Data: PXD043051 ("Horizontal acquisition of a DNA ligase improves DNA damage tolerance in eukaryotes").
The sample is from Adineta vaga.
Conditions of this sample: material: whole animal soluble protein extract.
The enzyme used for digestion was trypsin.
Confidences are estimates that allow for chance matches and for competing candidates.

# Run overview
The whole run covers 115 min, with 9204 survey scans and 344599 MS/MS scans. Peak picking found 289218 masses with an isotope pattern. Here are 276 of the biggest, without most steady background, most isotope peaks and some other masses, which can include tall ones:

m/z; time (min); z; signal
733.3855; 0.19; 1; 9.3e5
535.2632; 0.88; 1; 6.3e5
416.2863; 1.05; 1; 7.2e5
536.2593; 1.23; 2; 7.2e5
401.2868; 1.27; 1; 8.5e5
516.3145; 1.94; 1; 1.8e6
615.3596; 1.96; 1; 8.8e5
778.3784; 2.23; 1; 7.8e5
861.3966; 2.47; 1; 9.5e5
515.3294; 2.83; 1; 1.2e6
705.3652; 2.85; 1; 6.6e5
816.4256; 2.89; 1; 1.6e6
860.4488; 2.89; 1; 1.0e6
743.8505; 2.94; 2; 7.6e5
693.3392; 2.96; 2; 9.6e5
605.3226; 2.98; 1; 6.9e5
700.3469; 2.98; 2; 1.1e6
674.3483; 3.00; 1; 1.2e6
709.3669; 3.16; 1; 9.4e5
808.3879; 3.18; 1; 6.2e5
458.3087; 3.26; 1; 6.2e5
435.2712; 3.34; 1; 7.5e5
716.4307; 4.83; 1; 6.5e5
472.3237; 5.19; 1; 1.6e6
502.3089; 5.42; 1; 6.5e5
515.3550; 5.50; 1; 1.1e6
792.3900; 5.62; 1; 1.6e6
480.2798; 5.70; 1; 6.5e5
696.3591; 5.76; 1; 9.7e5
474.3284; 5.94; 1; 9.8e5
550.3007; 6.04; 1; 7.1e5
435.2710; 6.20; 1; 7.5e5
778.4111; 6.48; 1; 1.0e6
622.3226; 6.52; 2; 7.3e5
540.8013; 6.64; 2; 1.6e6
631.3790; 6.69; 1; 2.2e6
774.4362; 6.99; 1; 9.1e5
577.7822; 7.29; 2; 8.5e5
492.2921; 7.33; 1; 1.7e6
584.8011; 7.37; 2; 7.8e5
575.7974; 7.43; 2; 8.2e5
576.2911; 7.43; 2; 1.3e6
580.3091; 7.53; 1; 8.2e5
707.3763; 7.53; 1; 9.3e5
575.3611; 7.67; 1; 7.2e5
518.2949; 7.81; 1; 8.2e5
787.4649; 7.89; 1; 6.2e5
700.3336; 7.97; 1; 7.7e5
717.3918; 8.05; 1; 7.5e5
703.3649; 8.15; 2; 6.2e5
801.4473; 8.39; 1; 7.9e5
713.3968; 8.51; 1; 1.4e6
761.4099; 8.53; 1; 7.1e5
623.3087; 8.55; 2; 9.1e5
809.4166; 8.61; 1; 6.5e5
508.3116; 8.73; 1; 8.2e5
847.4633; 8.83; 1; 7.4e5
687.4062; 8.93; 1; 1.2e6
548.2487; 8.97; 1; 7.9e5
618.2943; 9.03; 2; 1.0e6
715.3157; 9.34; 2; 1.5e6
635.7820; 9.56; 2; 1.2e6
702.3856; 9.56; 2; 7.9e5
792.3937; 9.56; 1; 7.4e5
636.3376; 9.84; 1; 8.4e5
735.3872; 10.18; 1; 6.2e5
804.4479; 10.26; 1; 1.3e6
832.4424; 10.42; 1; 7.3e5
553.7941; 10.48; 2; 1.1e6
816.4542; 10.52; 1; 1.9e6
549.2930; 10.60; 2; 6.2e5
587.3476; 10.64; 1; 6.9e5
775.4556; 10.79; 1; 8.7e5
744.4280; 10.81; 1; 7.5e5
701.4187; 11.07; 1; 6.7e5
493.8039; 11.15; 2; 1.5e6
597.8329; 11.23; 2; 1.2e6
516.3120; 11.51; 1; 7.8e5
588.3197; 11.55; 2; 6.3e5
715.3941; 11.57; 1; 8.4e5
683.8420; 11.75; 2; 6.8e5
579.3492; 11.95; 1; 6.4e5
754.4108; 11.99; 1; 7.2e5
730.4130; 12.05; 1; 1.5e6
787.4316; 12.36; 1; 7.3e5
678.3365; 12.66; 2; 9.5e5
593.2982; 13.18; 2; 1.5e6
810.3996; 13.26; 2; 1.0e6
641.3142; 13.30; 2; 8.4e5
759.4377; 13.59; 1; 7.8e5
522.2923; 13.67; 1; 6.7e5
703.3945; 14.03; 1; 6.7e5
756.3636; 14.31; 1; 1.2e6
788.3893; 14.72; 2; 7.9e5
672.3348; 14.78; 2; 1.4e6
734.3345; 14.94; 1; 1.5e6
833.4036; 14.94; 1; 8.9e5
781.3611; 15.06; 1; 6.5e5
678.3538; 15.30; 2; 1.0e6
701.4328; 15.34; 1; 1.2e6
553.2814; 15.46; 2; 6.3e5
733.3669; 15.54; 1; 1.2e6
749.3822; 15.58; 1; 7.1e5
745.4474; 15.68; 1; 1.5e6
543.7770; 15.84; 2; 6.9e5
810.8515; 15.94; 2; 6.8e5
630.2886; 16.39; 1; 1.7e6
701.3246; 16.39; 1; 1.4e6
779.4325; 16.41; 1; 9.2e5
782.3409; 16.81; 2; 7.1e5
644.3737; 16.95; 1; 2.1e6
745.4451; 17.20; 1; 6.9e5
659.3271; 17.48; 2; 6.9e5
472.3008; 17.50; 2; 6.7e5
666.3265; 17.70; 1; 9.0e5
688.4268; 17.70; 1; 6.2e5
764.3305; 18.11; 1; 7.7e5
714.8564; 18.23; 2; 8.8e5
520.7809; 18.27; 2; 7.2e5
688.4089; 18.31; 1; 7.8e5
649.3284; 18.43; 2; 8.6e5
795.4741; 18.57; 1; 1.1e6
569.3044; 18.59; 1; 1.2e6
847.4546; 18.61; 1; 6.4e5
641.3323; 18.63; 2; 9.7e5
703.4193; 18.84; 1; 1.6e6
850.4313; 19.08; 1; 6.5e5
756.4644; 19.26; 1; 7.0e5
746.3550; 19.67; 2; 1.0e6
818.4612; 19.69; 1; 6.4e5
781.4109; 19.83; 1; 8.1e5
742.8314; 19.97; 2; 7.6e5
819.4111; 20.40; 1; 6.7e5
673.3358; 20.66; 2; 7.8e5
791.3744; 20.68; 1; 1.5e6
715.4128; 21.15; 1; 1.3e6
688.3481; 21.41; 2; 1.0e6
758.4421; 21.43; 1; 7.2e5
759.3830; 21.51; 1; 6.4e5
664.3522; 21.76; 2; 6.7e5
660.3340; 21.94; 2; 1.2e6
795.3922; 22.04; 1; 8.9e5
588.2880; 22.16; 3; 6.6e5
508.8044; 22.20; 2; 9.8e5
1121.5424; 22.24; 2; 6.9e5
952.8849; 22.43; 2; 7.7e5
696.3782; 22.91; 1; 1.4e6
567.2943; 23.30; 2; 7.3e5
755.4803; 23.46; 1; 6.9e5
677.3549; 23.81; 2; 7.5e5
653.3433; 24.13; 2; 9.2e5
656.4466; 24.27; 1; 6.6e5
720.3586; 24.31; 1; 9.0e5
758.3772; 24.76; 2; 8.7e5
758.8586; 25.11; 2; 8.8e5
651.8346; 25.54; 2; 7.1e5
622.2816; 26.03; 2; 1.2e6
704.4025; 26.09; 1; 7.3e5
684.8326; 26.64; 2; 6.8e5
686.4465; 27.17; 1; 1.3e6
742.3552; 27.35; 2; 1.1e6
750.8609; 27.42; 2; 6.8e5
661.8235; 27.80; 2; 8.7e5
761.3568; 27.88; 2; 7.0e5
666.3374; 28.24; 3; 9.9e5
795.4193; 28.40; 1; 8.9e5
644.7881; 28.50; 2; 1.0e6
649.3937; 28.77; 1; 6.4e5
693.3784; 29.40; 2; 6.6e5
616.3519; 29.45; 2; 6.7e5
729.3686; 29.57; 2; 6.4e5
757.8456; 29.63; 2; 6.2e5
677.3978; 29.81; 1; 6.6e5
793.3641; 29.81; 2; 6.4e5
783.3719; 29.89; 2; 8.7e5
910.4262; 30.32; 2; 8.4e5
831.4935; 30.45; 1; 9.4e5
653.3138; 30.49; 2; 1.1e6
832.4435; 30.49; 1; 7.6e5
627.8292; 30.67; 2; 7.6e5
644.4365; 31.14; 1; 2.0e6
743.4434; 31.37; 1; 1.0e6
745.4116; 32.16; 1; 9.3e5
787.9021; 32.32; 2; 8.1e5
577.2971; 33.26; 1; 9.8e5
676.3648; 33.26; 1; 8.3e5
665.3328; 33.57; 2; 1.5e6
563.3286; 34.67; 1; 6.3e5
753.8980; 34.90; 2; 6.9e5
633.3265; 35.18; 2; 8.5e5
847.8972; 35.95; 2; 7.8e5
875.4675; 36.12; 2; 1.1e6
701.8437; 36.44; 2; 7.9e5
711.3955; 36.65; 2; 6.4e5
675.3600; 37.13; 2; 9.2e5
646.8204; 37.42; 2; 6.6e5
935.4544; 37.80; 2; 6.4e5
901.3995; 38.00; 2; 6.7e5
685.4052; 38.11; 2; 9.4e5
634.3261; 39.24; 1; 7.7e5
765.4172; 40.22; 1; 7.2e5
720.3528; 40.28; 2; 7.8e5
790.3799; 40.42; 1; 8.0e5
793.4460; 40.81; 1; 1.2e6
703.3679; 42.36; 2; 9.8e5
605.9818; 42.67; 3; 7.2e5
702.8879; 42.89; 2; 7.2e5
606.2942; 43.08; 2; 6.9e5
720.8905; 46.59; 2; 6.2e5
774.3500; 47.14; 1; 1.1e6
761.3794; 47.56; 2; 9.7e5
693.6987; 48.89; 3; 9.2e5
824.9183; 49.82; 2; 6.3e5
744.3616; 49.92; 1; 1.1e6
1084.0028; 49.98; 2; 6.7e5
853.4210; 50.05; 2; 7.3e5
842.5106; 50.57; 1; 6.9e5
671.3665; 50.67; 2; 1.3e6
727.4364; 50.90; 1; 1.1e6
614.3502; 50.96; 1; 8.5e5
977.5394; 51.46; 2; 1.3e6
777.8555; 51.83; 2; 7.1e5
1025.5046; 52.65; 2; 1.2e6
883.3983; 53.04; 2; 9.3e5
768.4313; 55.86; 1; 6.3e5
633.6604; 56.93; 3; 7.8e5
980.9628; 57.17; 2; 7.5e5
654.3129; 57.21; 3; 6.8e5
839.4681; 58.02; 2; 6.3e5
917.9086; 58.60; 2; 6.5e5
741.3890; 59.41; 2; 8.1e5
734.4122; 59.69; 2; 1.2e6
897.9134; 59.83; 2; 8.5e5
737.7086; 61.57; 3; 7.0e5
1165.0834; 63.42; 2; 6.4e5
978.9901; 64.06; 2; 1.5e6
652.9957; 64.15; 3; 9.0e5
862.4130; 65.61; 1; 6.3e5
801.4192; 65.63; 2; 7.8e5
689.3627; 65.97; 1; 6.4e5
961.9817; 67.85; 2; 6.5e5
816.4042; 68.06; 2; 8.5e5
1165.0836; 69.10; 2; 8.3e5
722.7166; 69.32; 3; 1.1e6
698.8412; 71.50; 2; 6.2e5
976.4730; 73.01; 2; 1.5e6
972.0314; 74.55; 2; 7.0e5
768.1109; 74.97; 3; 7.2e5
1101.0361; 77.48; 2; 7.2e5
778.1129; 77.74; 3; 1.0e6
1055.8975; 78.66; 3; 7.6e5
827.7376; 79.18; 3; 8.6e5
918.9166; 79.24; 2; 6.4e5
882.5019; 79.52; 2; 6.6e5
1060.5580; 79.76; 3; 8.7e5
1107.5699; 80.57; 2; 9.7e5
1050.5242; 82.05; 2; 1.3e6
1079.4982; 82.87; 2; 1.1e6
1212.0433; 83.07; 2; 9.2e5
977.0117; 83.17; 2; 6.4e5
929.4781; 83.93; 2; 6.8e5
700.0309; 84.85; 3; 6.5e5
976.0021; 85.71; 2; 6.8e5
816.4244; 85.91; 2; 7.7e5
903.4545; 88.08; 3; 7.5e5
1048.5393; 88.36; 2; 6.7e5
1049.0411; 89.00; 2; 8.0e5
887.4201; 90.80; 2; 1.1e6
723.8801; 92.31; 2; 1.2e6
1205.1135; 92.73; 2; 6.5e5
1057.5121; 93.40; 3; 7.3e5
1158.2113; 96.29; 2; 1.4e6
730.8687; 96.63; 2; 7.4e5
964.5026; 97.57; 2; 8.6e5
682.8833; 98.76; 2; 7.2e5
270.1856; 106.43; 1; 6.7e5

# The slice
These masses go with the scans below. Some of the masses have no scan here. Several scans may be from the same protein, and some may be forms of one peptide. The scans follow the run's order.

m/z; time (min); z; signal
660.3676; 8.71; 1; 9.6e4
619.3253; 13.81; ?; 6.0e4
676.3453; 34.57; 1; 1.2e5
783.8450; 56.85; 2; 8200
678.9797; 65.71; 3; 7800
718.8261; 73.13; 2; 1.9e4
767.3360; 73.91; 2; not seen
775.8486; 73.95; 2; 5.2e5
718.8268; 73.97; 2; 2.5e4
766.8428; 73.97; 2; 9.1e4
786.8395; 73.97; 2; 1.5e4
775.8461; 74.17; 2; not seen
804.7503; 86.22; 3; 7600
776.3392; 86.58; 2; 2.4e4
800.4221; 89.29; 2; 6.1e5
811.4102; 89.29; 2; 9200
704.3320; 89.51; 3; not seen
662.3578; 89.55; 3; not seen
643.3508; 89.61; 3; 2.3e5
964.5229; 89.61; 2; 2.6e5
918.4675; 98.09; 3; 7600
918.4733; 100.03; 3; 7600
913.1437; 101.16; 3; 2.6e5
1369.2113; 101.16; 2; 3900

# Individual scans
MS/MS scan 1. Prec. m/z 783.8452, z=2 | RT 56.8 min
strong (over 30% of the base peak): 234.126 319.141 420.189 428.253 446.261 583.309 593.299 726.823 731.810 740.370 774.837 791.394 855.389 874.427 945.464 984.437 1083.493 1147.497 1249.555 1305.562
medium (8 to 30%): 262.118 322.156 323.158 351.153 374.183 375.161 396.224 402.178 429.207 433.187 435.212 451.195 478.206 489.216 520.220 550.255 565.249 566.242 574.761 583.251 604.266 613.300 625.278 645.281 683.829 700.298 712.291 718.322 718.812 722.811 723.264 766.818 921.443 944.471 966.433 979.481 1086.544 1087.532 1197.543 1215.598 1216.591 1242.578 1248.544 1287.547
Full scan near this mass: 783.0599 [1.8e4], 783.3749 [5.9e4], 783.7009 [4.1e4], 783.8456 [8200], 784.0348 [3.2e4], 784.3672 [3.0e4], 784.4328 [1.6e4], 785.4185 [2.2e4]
Peak labels: 234.126 (a2+), 262.118 (b2+), 319.141 (b3+), 402.178 (b4-H2O+), 420.189 (b4+), 428.253 (y4-H2O+), 446.261 (y4+), 565.249 (b5-H2O+), 583.251 (b5+), 593.299 (y5+), 712.291 (b6+), 718.322 (y12-NH3++), 726.823 (y12++), 740.370 (y6+), 774.837 (p-H2O++), 791.394 (y7-CH4SO+), 855.389 (y7+), 966.433 (y8-H2O+), 984.437 (y8+), 1083.493 (y9-CH4SO+), 1147.497 (y9+), 1248.544 (y10+), 1287.547 (y11-H2O+), 1305.562 (y11+)
Rank 1: NFGTYEDFM[Oxidation]EGLK - near certain
From: Myosin alkali light chain (B3G3X5, Adineta vaga)

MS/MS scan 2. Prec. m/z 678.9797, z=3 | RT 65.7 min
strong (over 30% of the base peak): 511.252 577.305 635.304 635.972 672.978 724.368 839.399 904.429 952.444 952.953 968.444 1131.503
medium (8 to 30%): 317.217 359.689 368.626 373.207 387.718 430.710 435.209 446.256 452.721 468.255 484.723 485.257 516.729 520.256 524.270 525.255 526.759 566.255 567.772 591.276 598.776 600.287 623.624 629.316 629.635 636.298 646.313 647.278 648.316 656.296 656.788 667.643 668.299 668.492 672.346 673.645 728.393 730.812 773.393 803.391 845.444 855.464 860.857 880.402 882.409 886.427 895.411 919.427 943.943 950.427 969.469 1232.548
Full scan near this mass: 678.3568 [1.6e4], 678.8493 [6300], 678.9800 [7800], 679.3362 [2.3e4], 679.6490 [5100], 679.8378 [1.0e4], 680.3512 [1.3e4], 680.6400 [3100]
Peak labels: 317.217 (y3+), 446.256 (y4+), 452.721 (b8++), 468.255 (int(PAK[Carbamidomethyl]N)), 484.723 (y8++), 485.257 (b4+), 525.255 (b9-H2O++), 566.255 (y9++), 577.305 (y5+), 598.776 (b10++), 635.304 (y16+++), 647.278 (b11-H2O++), 656.296 (b11++), 672.346 (int(PAK[Carbamidomethyl]NFG)), 672.978 (p-H2O+++), 724.368 (y6+), 803.391 (b7+), 839.399 (y7+), 886.427 (b8-H2O+), 895.411 (y15-NH3++), 904.429 (b8+), 943.943 (y16-NH3++), 950.427 (y8-H2O+), 952.444 (y16++), 952.953 (y16++ 13C), 968.444 (y8+), 1131.503 (y9+), 1232.548 (y10+)
Rank 1: MPAK[Carbamidomethyl]NFGTYEDFMEGLK - likely
From: Myosin alkali light chain (B3G3X5, Adineta vaga), if the peptide is right

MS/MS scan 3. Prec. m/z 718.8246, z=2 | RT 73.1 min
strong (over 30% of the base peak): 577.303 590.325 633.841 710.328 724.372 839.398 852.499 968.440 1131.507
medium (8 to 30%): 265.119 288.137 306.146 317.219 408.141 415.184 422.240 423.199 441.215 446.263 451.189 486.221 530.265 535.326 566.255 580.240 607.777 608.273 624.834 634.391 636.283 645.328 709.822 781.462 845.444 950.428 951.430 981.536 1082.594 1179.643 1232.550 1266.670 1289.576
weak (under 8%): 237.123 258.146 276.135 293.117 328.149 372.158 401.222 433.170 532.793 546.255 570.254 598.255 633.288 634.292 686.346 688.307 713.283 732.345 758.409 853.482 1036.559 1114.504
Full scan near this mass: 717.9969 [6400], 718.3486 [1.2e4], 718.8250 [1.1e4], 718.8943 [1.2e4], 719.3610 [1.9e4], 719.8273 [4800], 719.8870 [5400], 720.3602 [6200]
Peak labels: 237.123 (int(TY-CO)), 265.119 (int(TY)), 288.137 (b3-H2O+), 293.117 (int(YE)), 306.146 (b3+), 317.219 (y3+), 408.141 (int(YED)), 446.263 (y4+), 566.255 (y9++), 570.254 (a5+), 577.303 (y5+), 580.240 (b5-H2O+), 598.255 (b5+), 607.777 (y10-H2O++), 608.273 (y10-NH3++), 636.283 (y11-H2O++), 709.822 (p-H2O++), 710.328 (p-H2O++ 13C), 713.283 (b6+), 724.372 (y6+), 839.398 (y7+), 950.428 (y8-H2O+), 968.440 (y8+), 1131.507 (y9+), 1232.550 (y10+), 1289.576 (y11+)
Rank 1: FGTYEDFMEGLK - near certain
From: Myosin alkali light chain (B3G3X5, Adineta vaga)

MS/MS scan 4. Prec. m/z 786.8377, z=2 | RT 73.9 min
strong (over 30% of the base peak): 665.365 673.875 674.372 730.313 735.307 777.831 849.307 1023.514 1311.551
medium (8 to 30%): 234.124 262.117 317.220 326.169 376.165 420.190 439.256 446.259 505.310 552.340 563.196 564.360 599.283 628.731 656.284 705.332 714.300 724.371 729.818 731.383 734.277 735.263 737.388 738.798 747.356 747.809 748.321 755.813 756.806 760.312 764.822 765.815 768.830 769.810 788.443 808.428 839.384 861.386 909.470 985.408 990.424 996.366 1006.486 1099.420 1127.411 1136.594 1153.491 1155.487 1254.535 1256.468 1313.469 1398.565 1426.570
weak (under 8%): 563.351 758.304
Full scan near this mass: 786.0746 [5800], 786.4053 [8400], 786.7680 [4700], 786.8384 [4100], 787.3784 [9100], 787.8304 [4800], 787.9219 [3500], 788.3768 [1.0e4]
Against scan 1, this peptide measures about 5.99 Da heavier. Recurring here: that scan's b2+, b4+ and y4+. Moved by the same mass, divided by the ion's charge: scan 1's y8+ to 990.424, y9+ to 1153.491, y10+ to 1254.535, y11+ to 1311.551, y12++ to 729.818.
Peak labels: 234.124 (a2+), 262.117 (b2+), 317.220 (y3+), 420.190 (b4+), 446.259 (y4+), 656.284 (y11++), 724.371 (y6+), 729.818 (y12++), 730.313 (y12++ 13C), 734.277 (b6+), 777.831 (p-H2O++), 839.384 (y7+), 849.307 (b7+), 990.424 (y8+), 996.366 (b8+), 1099.420 (a9+), 1127.411 (b9+), 1153.491 (y9+), 1254.535 (y10+), 1256.468 (b10+), 1311.551 (y11+), 1313.469 (b11+), 1398.565 (a12+), 1426.570 (b12+)
Rank 1: NFGTYEDFMEGLK and a sodium ion in place of a proton (+21.982 Da), position not fixed by the fragments - very likely
From: Myosin alkali light chain (B3G3X5, Adineta vaga)

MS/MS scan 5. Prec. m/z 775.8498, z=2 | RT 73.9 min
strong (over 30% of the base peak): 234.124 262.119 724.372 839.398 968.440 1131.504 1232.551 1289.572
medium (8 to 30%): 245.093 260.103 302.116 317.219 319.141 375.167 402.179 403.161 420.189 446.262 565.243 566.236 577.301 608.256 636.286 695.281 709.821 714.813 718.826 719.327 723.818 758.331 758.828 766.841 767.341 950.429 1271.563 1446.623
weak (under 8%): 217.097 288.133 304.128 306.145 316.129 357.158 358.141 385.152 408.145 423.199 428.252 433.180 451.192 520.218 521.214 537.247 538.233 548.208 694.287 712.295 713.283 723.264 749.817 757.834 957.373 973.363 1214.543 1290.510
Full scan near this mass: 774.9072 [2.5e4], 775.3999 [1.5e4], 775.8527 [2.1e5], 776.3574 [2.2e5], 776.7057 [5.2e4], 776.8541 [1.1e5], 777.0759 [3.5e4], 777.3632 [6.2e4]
Compared with scan 1, this peptide measures about 15.99 Da lighter. The peaks in common include scan 1's b2+, b3+, b4+, b6+ and y4+. Shifted by that mass: scan 1's y5+ to 577.301, y6+ to 724.372, y7+ to 839.398, y8+ to 968.440, y9+ to 1131.504.
Peak labels: 234.124 (a2+), 245.093 (b2-NH3+), 262.119 (b2+), 288.133 (int(FGT-H2O)), 302.116 (b3-NH3+), 306.145 (int(FGT)), 317.219 (y3+), 319.141 (b3+), 402.179 (b4-H2O+), 403.161 (b4-NH3+), 420.189 (b4+), 428.252 (y4-H2O+), 446.262 (y4+), 565.243 (b5-H2O+), 577.301 (y5+), 636.286 (y11-H2O++), 694.287 (b6-H2O+), 709.821 (y12-H2O++), 712.295 (b6+), 718.826 (y12++), 719.327 (y12++ 13C), 724.372 (y6+), 766.841 (p-H2O++), 767.341 (p-NH3++), 839.398 (y7+), 950.429 (y8-H2O+), 957.373 (b8-NH3+), 968.440 (y8+), 1131.504 (y9+), 1214.543 (y10-H2O+), 1232.551 (y10+), 1271.563 (y11-H2O+), 1289.572 (y11+)
Rank 1: NFGTYEDFMEGLK - near certain
From: Myosin alkali light chain (B3G3X5, Adineta vaga)

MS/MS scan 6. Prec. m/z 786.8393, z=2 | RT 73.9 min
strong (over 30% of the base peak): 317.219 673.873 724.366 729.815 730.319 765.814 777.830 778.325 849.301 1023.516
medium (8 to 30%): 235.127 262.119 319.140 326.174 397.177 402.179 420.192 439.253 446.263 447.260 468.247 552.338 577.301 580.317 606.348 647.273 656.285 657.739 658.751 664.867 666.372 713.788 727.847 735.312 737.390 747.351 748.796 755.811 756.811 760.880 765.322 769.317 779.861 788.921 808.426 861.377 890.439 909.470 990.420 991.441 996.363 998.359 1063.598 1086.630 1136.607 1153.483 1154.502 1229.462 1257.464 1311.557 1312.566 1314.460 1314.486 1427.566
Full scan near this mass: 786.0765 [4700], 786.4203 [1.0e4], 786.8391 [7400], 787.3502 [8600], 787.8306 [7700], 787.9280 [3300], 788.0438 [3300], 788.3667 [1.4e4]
The same precursor as scan 4 and at about the same time. A modification may sit on another residue here, which would move the fragments between the two sites. Recurring here: that scan's y3+, y4+, y6+, y8+, y9+, y11+, y11++ and y12++.
Peak labels: 262.119 (b2+), 317.219 (y3+), 319.140 (b3+), 402.179 (b4-H2O+), 420.192 (b4+), 446.263 (y4+), 577.301 (y5+), 647.273 (y11-H2O++), 656.285 (y11++), 724.366 (y6+), 729.815 (y12++), 730.319 (y12++ 13C), 777.830 (p-H2O++), 778.325 (p-NH3++), 849.301 (b7+), 861.377 (y7+), 990.420 (y8+), 996.363 (b8+), 1153.483 (y9+), 1311.557 (y11+), 1312.566 (y11+ 13C)
Rank 1: NFGTYEDFMEGLK + a sodium ion in place of a proton (+21.982 Da) (site open) - very likely
From: Myosin alkali light chain (B3G3X5, Adineta vaga)

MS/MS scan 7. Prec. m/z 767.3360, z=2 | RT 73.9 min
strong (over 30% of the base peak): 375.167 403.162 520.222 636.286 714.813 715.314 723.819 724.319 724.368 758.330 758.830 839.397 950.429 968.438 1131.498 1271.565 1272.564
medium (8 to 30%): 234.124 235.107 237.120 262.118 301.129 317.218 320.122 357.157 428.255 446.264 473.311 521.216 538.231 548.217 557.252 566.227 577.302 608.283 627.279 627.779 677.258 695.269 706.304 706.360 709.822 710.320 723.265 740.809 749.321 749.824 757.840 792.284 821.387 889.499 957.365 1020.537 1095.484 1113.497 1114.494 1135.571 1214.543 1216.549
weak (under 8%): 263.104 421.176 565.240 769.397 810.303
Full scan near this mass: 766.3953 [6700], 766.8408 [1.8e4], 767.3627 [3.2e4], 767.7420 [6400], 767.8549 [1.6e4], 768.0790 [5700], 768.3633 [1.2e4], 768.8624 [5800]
Peak labels: -
Rank 1: no reliable match

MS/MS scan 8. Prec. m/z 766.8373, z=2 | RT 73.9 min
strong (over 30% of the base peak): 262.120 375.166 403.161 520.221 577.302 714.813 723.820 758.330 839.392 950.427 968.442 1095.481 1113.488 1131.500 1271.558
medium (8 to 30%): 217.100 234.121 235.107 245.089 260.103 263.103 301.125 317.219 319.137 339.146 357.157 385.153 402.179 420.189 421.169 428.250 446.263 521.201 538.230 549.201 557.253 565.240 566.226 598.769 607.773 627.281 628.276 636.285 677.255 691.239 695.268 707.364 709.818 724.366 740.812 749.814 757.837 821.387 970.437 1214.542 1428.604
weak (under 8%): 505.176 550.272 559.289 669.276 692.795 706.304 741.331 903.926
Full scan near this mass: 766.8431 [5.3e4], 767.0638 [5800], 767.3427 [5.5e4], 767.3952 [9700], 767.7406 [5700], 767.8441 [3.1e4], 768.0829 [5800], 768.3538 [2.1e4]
Compared with scan 5, this peptide measures about 18.02 Da lighter. Shared peaks include that scan's b2+, b3+, b4+, y3+, y4+, y5+, y6+ and y7+. Moved by the same mass, divided by the ion's charge: scan 5's y8+ to 950.427, y9+ to 1113.488, y10+ to 1214.542, y11+ to 1271.558, y12++ to 709.818.
Peak labels: 234.121 (a2+), 235.107 (int(DF-CO)), 245.089 (b2-NH3+), 262.120 (b2+), 263.103 (int(DF)), 301.125 (b3-H2O+), 317.219 (y3+), 319.137 (b3+), 402.179 (b4-H2O+), 403.161 (b4-NH3+), 420.189 (b4+), 428.250 (y4-H2O+), 446.263 (y4+), 505.176 (int(E[Dehydrated]DFM)), 557.253 (y9++), 559.289 (y5-H2O+), 565.240 (b5-H2O+), 566.226 (b5-NH3+), 577.302 (y5+), 598.769 (y10-H2O++), 607.773 (y10++), 627.281 (y11-H2O++), 636.285 (y11++), 677.255 (b6-NH3+), 709.818 (y12++), 724.366 (y6+), 757.837 (p-H2O++), 758.330 (p-NH3++), 821.387 (y7-H2O+), 839.392 (y7+), 950.427 (y8+), 1095.481 (y9-H2O+), 1113.488 (y9+), 1214.542 (y10+), 1271.558 (y11+)
Rank 1: NFGTYE[Dehydrated]DFMEGLK - toss-up; or NFGTYED[Dehydrated]FMEGLK - long shot
The fragments leave the site open.
From: Myosin alkali light chain (B3G3X5, Adineta vaga)

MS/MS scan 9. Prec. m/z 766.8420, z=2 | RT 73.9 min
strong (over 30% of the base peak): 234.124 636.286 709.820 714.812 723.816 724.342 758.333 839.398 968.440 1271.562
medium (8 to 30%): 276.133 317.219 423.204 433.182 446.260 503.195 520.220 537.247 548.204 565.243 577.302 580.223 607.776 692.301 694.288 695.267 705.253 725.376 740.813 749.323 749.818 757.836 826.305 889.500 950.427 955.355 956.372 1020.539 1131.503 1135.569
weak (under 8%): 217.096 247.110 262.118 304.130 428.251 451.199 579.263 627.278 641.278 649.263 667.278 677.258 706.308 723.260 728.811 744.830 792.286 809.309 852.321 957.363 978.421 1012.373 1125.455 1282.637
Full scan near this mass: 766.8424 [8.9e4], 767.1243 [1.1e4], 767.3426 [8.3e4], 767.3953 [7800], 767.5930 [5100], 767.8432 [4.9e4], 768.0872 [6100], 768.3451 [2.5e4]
Relative to scan 5, the neutral mass is about 18.02 Da lighter. Recurring here: scan 5's b2+, y3+, y4+, y5+, y7+, y8+ and y9+. Moved by the same mass, divided by the ion's charge: scan 5's b6+ to 694.288, y11+ to 1271.562, y12++ to 709.820.
Peak labels: 234.124 (a2+), 247.110 (int(T[Dehydrated]Y)), 262.118 (b2+), 304.130 (int(GT[Dehydrated]Y)), 317.219 (y3+), 428.251 (y4-H2O+), 446.260 (y4+), 451.199 (int(FGT[Dehydrated]Y)), 537.247 (a5+), 565.243 (b5+), 577.302 (y5+), 607.776 (y10++), 627.278 (y11-H2O++), 636.286 (y11++), 677.258 (b6-NH3+), 694.288 (b6+), 709.820 (y12++), 757.836 (p-H2O++), 758.333 (p-NH3++), 792.286 (b7-NH3+), 809.309 (b7+), 839.398 (y7+), 950.427 (y8-H2O+), 956.372 (b8+), 968.440 (y8+), 1131.503 (y9+), 1271.562 (y11+)
Rank 1: NFGT[Dehydrated]YEDFMEGLK - very likely
From: Myosin alkali light chain (B3G3X5, Adineta vaga)

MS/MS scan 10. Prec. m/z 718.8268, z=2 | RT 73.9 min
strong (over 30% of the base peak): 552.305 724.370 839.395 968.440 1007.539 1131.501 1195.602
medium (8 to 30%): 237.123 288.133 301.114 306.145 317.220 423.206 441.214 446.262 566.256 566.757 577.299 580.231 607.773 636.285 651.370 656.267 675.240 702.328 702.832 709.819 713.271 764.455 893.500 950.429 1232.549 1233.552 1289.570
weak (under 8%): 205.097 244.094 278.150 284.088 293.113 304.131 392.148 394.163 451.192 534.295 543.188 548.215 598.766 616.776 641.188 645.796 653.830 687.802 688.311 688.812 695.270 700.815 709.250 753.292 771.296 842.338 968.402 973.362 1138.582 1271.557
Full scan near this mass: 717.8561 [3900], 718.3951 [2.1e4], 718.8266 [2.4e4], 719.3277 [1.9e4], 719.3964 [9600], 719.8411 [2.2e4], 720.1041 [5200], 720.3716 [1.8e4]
The same precursor as scan 3. Recurring here: scan 3's y5+, y6+, y7+, y8+, y9+, y9++, y10+ and y11+.
Peak labels: 205.097 (b2+), 278.150 (a3+), 288.133 (b3-H2O+), 293.113 (int(YE)), 306.145 (b3+), 317.220 (y3+), 392.148 (int(EDF)), 394.163 (int(TYE)), 446.262 (y4+), 451.192 (b4-H2O+), 566.256 (y9++), 566.757 (y9++ 13C), 577.299 (y5+), 607.773 (y10-H2O++), 616.776 (y10++), 636.285 (y11-H2O++), 695.270 (b6-H2O+), 709.819 (p-H2O++), 713.271 (b6+), 724.370 (y6+), 839.395 (y7+), 842.338 (b7-H2O+), 950.429 (y8-H2O+), 968.440 (y8+), 1131.501 (y9+), 1232.549 (y10+), 1233.552 (y10+ 13C), 1271.557 (y11-H2O+), 1289.570 (y11+)
Rank 1: FGTYEDFMEGLK - near certain
From: Myosin alkali light chain (B3G3X5, Adineta vaga)

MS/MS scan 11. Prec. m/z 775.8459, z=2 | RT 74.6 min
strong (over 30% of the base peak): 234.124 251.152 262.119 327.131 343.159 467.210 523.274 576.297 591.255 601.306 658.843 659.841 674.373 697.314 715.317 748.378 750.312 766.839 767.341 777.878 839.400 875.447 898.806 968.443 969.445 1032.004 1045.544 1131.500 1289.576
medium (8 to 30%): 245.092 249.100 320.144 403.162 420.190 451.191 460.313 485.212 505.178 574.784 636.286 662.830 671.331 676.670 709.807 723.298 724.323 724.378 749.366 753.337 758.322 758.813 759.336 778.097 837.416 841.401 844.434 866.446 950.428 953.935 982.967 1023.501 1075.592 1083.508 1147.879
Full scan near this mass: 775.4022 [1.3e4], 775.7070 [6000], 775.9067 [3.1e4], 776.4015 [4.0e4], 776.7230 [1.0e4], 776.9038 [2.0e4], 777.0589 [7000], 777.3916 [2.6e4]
The same precursor as scan 5. Recurring here: scan 5's b2+, b4+, y6+, y7+, y8+, y9+ and y11+.
Peak labels: 234.124 (a2+), 245.092 (b2-NH3+), 262.119 (b2+), 403.162 (b4-NH3+), 420.190 (b4+), 636.286 (y11-H2O++), 724.378 (y6+), 766.839 (p-H2O++), 767.341 (p-NH3++), 839.400 (y7+), 950.428 (y8-H2O+), 968.443 (y8+), 969.445 (y8+ 13C), 1131.500 (y9+), 1289.576 (y11+)
Rank 1: NFGTYEDFMEGLK - very likely
From: Myosin alkali light chain (B3G3X5, Adineta vaga)

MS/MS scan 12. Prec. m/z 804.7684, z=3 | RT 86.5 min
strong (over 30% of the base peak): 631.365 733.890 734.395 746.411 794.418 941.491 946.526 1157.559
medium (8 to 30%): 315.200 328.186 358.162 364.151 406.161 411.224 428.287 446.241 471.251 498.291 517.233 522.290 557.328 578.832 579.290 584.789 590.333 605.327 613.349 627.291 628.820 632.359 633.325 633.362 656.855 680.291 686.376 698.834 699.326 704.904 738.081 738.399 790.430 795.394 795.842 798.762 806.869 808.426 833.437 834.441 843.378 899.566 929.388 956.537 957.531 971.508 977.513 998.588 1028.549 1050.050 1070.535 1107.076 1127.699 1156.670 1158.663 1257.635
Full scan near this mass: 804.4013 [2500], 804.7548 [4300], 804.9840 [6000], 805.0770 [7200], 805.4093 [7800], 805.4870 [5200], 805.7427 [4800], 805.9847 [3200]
Peak labels: 315.200 (y3+), 358.162 (int(VEE)), 364.151 (int(SEF)), 406.161 (int(EEF)), 428.287 (b4+), 446.241 (y4+), 471.251 (y7++), 522.290 (b9++), 557.328 (b5+), 578.832 (b10++), 579.290 (y9++), 628.820 (y10++), 631.365 (y5+), 686.376 (b6+), 733.890 (y12++), 734.395 (y12++ 13C), 790.430 (y13++), 794.418 (y6+), 798.762 (p-H2O+++), 833.437 (b7+), 834.441 (b7+ 13C), 941.491 (y7+), 946.526 (b8+), 1070.535 (y8+), 1156.670 (b10+), 1157.559 (y9+)
Rank 1: SLKVEEFLPIVSEFYK[Carbamidomethyl]MPAK - toss-up; or SIKVEEFLPIVSEFYK[Carbamidomethyl]MPAK - toss-up
Leucine and isoleucine cannot be told apart here.
From: Myosin alkali light chain (B3G3X5, Adineta vaga)

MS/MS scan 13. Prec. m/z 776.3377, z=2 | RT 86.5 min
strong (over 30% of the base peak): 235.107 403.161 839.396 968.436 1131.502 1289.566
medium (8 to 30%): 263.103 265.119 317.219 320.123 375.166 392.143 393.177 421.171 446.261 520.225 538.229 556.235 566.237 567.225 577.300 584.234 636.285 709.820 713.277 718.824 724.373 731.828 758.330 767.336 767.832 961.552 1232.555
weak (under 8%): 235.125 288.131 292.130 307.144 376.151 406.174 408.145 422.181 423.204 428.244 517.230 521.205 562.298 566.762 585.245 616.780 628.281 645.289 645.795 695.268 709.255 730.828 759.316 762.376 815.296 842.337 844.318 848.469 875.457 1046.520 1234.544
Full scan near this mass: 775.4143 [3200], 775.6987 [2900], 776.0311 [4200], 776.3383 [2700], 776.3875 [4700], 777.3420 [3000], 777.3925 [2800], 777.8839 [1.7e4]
Compared with scan 5, the neutral mass is about 0.98 Da heavier. The peaks in common include that scan's y5+, y6+, y7+, y8+, y9+, y10+, y11+ and y12++. Moved by the same mass: scan 5's b3+ to 320.123, b4+ to 421.171, b6+ to 713.277.
Peak labels: 235.107 (a2+), 263.103 (b2+), 265.119 (int(TY)), 292.130 (a3+), 317.219 (y3+), 320.123 (b3+), 392.143 (int(EDF)), 393.177 (a4+), 403.161 (b4-H2O+), 421.171 (b4+), 428.244 (y4-H2O+), 446.261 (y4+), 577.300 (y5+), 584.234 (b5+), 616.780 (y10++), 636.285 (y11-H2O++), 645.289 (y11++), 645.795 (y11++ 13C), 695.268 (b6-H2O+), 709.820 (y12-H2O++), 713.277 (b6+), 718.824 (y12++), 724.373 (y6+), 767.336 (p-H2O++), 767.832 (p-NH3++), 839.396 (y7+), 968.436 (y8+), 1131.502 (y9+), 1232.555 (y10+), 1289.566 (y11+)
Rank 1: N[Deamidated]FGTYEDFMEGLK - near certain
From: Myosin alkali light chain (B3G3X5, Adineta vaga)

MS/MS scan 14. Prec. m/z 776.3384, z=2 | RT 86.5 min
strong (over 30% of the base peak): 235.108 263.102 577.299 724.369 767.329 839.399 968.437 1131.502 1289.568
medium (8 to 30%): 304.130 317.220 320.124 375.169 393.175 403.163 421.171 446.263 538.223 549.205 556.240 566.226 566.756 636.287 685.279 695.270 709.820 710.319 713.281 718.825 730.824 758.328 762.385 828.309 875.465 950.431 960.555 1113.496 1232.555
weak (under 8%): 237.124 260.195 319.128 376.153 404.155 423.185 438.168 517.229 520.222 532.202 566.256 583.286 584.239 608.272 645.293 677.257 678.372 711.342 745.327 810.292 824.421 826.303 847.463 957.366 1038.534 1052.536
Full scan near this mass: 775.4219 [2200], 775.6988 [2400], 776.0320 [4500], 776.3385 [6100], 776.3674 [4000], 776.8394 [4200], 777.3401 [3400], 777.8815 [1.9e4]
The same precursor as scan 13 and at about the same time. The peaks in common include scan 13's y6+, y7+, y8+, y9+, y10+, y11+, y11++ and y12++.
Peak labels: 235.108 (a2+), 260.195 (y2+), 263.102 (b2+), 317.220 (y3+), 320.124 (b3+), 393.175 (a4+), 403.163 (b4-H2O+), 421.171 (b4+), 446.263 (y4+), 556.240 (a5+), 566.226 (b5-H2O+), 566.256 (y9++), 577.299 (y5+), 584.239 (b5+), 608.272 (y10-NH3++), 636.287 (y11-H2O++), 645.293 (y11++), 685.279 (a6+), 695.270 (b6-H2O+), 709.820 (y12-H2O++), 710.319 (y12-NH3++), 713.281 (b6+), 718.825 (y12++), 724.369 (y6+), 767.329 (p-H2O++), 810.292 (b7-H2O+), 828.309 (b7+), 839.399 (y7+), 950.431 (y8-H2O+), 957.366 (b8-H2O+), 968.437 (y8+), 1113.496 (y9-H2O+), 1131.502 (y9+), 1232.555 (y10+), 1289.568 (y11+)
Rank 1: N[Deamidated]FGTYEDFMEGLK - near certain
From: Myosin alkali light chain (B3G3X5, Adineta vaga)

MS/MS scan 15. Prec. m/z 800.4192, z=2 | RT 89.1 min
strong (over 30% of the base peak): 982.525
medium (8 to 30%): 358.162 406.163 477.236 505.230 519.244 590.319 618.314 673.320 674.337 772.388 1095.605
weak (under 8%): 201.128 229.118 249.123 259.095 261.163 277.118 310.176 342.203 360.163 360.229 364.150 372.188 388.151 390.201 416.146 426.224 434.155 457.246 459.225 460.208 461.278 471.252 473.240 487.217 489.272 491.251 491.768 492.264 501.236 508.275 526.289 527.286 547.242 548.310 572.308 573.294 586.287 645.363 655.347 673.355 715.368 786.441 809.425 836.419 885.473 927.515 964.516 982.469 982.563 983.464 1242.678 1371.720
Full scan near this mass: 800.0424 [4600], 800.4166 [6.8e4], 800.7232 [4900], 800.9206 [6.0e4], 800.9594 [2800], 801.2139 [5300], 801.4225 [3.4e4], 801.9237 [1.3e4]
Peak labels: 229.118 (b2+), 249.123 (int(EF-CO)), 277.118 (int(EF)), 310.176 (y2+), 358.162 (b3+), 364.150 (int(SEF)), 388.151 (int(EEF-H2O)), 390.201 (int(EFL)), 406.163 (int(EEF)), 457.246 (y3+), 477.236 (a4+), 487.217 (b4-H2O+), 491.768 (y8++), 505.230 (b4+), 519.244 (int(EEFL)), 526.289 (int(PIVSE)), 548.310 (y9++), 586.287 (y4+), 590.319 (a5+), 618.314 (b5+), 673.320 (y5+), 673.355 (int(PIVSEF)), 715.368 (b6+), 772.388 (y6+), 885.473 (y7+), 927.515 (b8+), 964.516 (y8-H2O+), 982.525 (y8+), 1095.605 (y9+), 1242.678 (y10+), 1371.720 (y11+)
Rank 1: VEEFLPIVSEFYK - near certain
From: Myosin alkali light chain (B3G3X5, Adineta vaga)

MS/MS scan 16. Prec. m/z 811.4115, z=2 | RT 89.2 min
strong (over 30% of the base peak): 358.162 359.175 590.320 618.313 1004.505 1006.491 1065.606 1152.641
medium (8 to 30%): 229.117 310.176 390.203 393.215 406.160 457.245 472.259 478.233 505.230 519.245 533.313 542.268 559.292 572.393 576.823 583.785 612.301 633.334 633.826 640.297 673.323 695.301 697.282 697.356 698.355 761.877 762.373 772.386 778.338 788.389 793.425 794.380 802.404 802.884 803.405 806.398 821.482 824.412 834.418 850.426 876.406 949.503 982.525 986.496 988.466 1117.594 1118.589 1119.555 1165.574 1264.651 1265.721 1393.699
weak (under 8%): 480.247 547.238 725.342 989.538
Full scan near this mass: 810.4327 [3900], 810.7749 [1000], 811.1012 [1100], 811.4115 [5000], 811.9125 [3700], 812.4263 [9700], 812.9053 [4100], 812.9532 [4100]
Peak labels: -
Rank 1: unidentified

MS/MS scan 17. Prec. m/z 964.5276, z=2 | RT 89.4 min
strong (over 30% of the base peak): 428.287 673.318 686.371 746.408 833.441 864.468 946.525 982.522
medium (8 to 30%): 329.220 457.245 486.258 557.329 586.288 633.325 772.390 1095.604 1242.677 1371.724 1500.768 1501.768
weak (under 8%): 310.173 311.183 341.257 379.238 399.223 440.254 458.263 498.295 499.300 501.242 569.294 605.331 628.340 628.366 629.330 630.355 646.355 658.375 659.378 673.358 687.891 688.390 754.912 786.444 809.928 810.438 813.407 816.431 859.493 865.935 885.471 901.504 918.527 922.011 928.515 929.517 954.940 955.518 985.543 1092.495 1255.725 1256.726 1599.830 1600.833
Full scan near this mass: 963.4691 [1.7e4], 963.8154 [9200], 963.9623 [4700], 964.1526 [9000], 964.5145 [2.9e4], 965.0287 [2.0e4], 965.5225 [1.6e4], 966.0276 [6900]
Peak labels: 310.173 (y2+), 329.220 (b3+), 341.257 (int(LKV)), 428.287 (b4+), 457.245 (y3+), 486.258 (int(KVEE)), 557.329 (b5+), 586.288 (y4+), 628.366 (b11++), 658.375 (a6+), 673.318 (y5+), 673.358 (int(PIVSEF)), 686.371 (b6+), 772.390 (y6+), 833.441 (b7+), 864.468 (y14++), 885.471 (y7+), 918.527 (a8+), 928.515 (b8-H2O+), 946.525 (b8+), 955.518 (p-H2O++), 982.522 (y8+), 1095.604 (y9+), 1242.677 (y10+), 1255.725 (b11+), 1371.724 (y11+), 1500.768 (y12+), 1501.768 (y12+ 13C), 1599.830 (y13+), 1600.833 (y13+ 13C)
Rank 1: SLKVEEFLPIVSEFYK - toss-up; or SIKVEEFLPIVSEFYK - toss-up
Leucine and isoleucine cannot be told apart here.
From: Myosin alkali light chain (B3G3X5, Adineta vaga)

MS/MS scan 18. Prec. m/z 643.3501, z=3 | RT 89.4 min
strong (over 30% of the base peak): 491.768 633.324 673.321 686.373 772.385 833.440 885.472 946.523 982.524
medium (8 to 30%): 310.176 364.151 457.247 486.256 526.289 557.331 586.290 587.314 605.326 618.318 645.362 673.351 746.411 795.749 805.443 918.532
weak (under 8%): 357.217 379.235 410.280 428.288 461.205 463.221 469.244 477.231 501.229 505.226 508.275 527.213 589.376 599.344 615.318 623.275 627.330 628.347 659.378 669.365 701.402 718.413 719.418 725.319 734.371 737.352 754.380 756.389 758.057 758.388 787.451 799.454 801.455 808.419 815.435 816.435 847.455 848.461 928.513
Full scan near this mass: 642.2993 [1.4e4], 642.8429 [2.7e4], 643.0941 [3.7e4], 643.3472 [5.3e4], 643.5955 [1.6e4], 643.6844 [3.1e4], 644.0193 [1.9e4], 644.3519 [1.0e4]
Peak labels: 310.176 (y2+), 364.151 (int(SEF)), 410.280 (b4-H2O+), 428.288 (b4+), 457.247 (y3+), 463.221 (int(VSEF)), 486.256 (int(KVEE)), 491.768 (y8++), 505.226 (int(VEEF)), 526.289 (int(PIVSE)), 527.213 (int(SEFY)), 557.331 (b5+), 586.290 (y4+), 673.321 (y5+), 686.373 (b6+), 754.380 (y6-H2O+), 772.385 (y6+), 805.443 (a7+), 815.435 (b7-H2O+), 816.435 (b7-H2O+ 13C), 833.440 (b7+), 885.472 (y7+), 918.532 (a8+), 928.513 (b8-H2O+), 946.523 (b8+), 982.524 (y8+)
Rank 1: SLKVEEFLPIVSEFYK - toss-up; or SIKVEEFLPIVSEFYK - toss-up
Leucine and isoleucine cannot be told apart here.
From: Myosin alkali light chain (B3G3X5, Adineta vaga)

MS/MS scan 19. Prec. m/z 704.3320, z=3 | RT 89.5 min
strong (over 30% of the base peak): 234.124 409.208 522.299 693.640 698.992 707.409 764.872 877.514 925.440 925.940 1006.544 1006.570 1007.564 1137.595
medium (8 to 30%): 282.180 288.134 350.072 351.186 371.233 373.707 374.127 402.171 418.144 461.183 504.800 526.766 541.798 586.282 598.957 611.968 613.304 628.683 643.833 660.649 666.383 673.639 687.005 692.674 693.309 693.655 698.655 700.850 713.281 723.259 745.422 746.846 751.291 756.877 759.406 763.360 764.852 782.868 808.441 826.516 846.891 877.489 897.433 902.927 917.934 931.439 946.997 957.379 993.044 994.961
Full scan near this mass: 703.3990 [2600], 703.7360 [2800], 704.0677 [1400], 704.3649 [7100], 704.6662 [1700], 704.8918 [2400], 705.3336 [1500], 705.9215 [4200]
Compared with scan 5, this peptide measures about 560.29 Da heavier. Shifted by that mass: that scan's y3+ to 877.514 (y7+ here), y4+ to 1006.544 (y8+ here), y5+ to 1137.595 (y9+ here).
Peak labels: 234.124 (a2+), 402.171 (b4-H2O+), 409.208 (y3+), 522.299 (y4+), 698.655 (p-NH3+++), 698.992 (p-NH3+++ 13C), 707.409 (y5+), 764.872 (y12++), 877.514 (y7+), 1006.544 (y8+), 1137.595 (y9+)
Rank 1: NFGTYEDFMEGLK[Carbamidomethyl]LFDK - very likely
From: Myosin alkali light chain (B3G3X5, Adineta vaga)

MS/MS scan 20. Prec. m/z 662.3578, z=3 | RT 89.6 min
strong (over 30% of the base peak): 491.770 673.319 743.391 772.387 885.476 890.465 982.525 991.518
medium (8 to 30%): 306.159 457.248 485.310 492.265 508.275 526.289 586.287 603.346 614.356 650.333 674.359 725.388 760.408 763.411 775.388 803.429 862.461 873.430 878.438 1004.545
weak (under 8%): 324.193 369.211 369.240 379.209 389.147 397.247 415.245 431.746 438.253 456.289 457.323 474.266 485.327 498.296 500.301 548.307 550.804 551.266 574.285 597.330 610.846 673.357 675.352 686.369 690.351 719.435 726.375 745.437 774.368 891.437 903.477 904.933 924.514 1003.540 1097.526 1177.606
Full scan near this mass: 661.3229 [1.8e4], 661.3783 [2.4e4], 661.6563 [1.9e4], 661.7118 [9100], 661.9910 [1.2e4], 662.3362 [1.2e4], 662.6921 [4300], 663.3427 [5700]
Relative to scan 15, the neutral mass is about 385.23 Da heavier. Recurring here: scan 15's y3+, y4+, y5+, y6+, y7+, y8+, y8++ and y9++. Shifted by that mass: that scan's b2+ to 614.356 (b5+ here), b3+ to 743.391 (b6+ here), b4+ to 890.465 (b7+ here), b5+ to 1003.540 (b8+ here).
Peak labels: 369.211 (b3-NH3+), 397.247 (int(PIVS)), 457.248 (y3+), 485.310 (b4+), 491.770 (y8++), 526.289 (int(PIVSE)), 548.307 (y9++), 550.804 (b9++), 586.287 (y4+), 597.330 (b5-NH3+), 614.356 (b5+), 673.319 (y5+), 673.357 (int(PIVSEF)), 686.369 (y11++), 725.388 (b6-H2O+), 726.375 (b6-NH3+), 743.391 (b6+), 772.387 (y6+), 873.430 (b7-NH3+), 885.476 (y7+), 890.465 (b7+), 982.525 (y8+), 1003.540 (b8+), 1004.545 (b8+ 13C)
Rank 1: SLK[Carbamidomethyl]VEEFLPIVSEFYK - toss-up; or [Carbamidomethyl]-SLKVEEFLPIVSEFYK - long shot; or [Carbamidomethyl]-SIKVEEFLPIVSEFYK - long shot
From: Myosin alkali light chain (B3G3X5, Adineta vaga), if the peptide is right

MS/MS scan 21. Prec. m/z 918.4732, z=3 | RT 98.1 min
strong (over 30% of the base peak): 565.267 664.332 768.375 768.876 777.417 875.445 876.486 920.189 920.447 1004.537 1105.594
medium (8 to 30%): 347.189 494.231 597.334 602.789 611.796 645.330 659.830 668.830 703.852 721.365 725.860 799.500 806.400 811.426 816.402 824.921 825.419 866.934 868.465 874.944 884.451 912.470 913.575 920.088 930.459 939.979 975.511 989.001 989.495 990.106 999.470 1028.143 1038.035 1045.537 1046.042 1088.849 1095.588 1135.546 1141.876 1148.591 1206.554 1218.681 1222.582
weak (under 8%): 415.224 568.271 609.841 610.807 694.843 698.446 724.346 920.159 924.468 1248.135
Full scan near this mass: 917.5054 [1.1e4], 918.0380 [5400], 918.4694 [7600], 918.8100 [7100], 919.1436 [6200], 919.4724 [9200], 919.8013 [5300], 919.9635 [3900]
Peak labels: 347.189 (y3+), 494.231 (y4+), 565.267 (y5+), 568.271 (b10++), 602.789 (b11-H2O++), 609.841 (y11++), 611.796 (b11++), 659.830 (b12-NH3++), 664.332 (y6+), 694.843 (b13-H2O++), 703.852 (b13++), 768.375 (b14++), 768.876 (b14++ 13C), 777.417 (y7+), 816.402 (b7-H2O+), 824.921 (b15++), 825.419 (b15++ 13C), 866.934 (b16-NH3++), 875.445 (b16++), 876.486 (y8+), 912.470 (p-H2O+++), 930.459 (b17-H2O++), 989.001 (b18++), 989.495 (b18++ 13C), 1004.537 (y9+), 1045.537 (b19++), 1046.042 (b19++ 13C), 1105.594 (y10+), 1135.546 (b10+), 1218.681 (y11+), 1222.582 (b11+)
Rank 1: LFDKESNGLMSLAELTQVLVAM[Oxidation]AEK - near certain
From: Myosin alkali light chain (B3G3X5, Adineta vaga)

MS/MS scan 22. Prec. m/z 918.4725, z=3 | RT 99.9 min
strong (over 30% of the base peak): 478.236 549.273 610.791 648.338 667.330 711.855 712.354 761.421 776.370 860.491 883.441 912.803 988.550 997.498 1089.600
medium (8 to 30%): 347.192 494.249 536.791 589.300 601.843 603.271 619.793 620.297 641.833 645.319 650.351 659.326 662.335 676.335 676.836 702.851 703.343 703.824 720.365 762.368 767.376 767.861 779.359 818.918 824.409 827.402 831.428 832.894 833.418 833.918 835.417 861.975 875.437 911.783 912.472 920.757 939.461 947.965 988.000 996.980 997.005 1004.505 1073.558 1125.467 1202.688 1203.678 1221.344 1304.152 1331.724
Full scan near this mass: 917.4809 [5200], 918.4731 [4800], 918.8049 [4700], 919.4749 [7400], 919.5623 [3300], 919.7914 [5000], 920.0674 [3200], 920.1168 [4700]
Peak labels: 347.192 (y3+), 478.236 (y4+), 494.249 (b9-NH3++), 536.791 (y10-NH3++), 549.273 (y5+), 601.843 (y11++), 610.791 (b11-H2O++), 619.793 (b11++), 620.297 (b11++ 13C), 648.338 (y6+), 667.330 (b12-H2O++), 676.335 (b12++), 676.836 (b12++ 13C), 702.851 (b13-H2O++), 703.343 (b6-NH3+), 711.855 (b13++), 712.354 (b13++ 13C), 720.365 (b6+), 761.421 (y7+), 767.376 (b14-H2O++), 767.861 (b14-NH3++), 776.370 (b14++), 824.409 (b15-NH3++), 860.491 (y8+), 883.441 (b16++), 912.472 (p-H2O+++), 912.803 (p-NH3+++), 988.000 (b18-H2O++), 988.550 (y9+), 997.005 (b18++), 1004.505 (b9+), 1089.600 (y10+), 1202.688 (y11+), 1304.152 (b24++), 1331.724 (y12+)
Rank 1: LFDKESNGLM[Oxidation]SLAELTQVLVAMAEK - near certain
From: Myosin alkali light chain (B3G3X5, Adineta vaga)

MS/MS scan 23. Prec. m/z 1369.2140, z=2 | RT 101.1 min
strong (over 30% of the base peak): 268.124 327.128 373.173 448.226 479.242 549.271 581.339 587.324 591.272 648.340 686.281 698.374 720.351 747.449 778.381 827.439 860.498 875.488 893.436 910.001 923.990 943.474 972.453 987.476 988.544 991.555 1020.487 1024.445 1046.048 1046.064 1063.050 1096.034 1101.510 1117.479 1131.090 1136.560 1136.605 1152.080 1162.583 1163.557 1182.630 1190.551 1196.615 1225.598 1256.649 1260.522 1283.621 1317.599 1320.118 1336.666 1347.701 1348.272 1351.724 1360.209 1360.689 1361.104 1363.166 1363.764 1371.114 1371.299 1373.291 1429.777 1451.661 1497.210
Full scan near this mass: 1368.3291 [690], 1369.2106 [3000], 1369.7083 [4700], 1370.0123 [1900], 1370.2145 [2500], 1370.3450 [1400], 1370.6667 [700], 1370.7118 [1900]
Against scan 22, the neutral mass is about 15.98 Da lighter. The peaks in common include scan 22's b6+, y5+, y6+, y8+ and y9+.
Peak labels: 549.271 (y5+), 648.340 (y6+), 720.351 (b6+), 860.498 (y8+), 923.990 (y17++), 987.476 (b9-NH3+), 988.544 (y9+), 1360.209 (p-H2O++), 1360.689 (p-NH3++)
Rank 1: LFDKESNGLMSLAELTQVLVAMAEK - very likely
From: Myosin alkali light chain (B3G3X5, Adineta vaga)

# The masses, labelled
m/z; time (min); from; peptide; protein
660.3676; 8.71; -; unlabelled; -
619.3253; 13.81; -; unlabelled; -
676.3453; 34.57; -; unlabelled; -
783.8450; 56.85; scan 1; NFGTYEDFM[Oxidation]EGLK; Myosin alkali light chain (B3G3X5)
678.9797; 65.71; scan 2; MPAK[Carbamidomethyl]NFGTYEDFMEGLK (uncertain); Myosin alkali light chain (B3G3X5), if the peptide is right
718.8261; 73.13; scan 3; FGTYEDFMEGLK; Myosin alkali light chain (B3G3X5)
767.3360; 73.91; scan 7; unlabelled; -
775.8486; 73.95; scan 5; NFGTYEDFMEGLK; Myosin alkali light chain (B3G3X5)
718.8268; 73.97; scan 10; FGTYEDFMEGLK; Myosin alkali light chain (B3G3X5)
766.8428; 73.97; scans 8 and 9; NFGT[Dehydrated]YEDFMEGLK; Myosin alkali light chain (B3G3X5)
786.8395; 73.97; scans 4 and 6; NFGTYEDFMEGLK, carrying a sodium ion in place of a proton (+21.982 Da) at an undetermined site; Myosin alkali light chain (B3G3X5)
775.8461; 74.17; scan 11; NFGTYEDFMEGLK; Myosin alkali light chain (B3G3X5)
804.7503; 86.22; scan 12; SLKVEEFLPIVSEFYK[Carbamidomethyl]MPAK (I or L uncertain); Myosin alkali light chain (B3G3X5)
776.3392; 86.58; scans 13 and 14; N[Deamidated]FGTYEDFMEGLK; Myosin alkali light chain (B3G3X5)
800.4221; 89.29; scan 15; VEEFLPIVSEFYK; Myosin alkali light chain (B3G3X5)
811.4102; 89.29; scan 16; unlabelled; -
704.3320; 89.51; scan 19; NFGTYEDFMEGLK[Carbamidomethyl]LFDK; Myosin alkali light chain (B3G3X5)
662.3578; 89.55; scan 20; SLK[Carbamidomethyl]VEEFLPIVSEFYK (uncertain); Myosin alkali light chain (B3G3X5), if the peptide is right
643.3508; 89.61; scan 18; SLKVEEFLPIVSEFYK (I or L uncertain); Myosin alkali light chain (B3G3X5)
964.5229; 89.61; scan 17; SLKVEEFLPIVSEFYK (I or L uncertain); Myosin alkali light chain (B3G3X5)
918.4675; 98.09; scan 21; LFDKESNGLMSLAELTQVLVAM[Oxidation]AEK; Myosin alkali light chain (B3G3X5)
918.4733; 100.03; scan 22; LFDKESNGLM[Oxidation]SLAELTQVLVAMAEK; Myosin alkali light chain (B3G3X5)
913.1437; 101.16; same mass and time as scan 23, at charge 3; LFDKESNGLMSLAELTQVLVAMAEK; Myosin alkali light chain (B3G3X5)
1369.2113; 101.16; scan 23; LFDKESNGLMSLAELTQVLVAMAEK; Myosin alkali light chain (B3G3X5)

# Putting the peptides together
- Scans 1, 3, 4, 5, 6, 8, 9, 10, 11, 12, 13, 14, 15, 17, 18, 19, 21, 22 and 23: 7 peptides of Myosin alkali light chain (B3G3X5, Adineta vaga). These scans cover residues 61-118 of its 160 residues. Scans 2 and 20 may belong here too.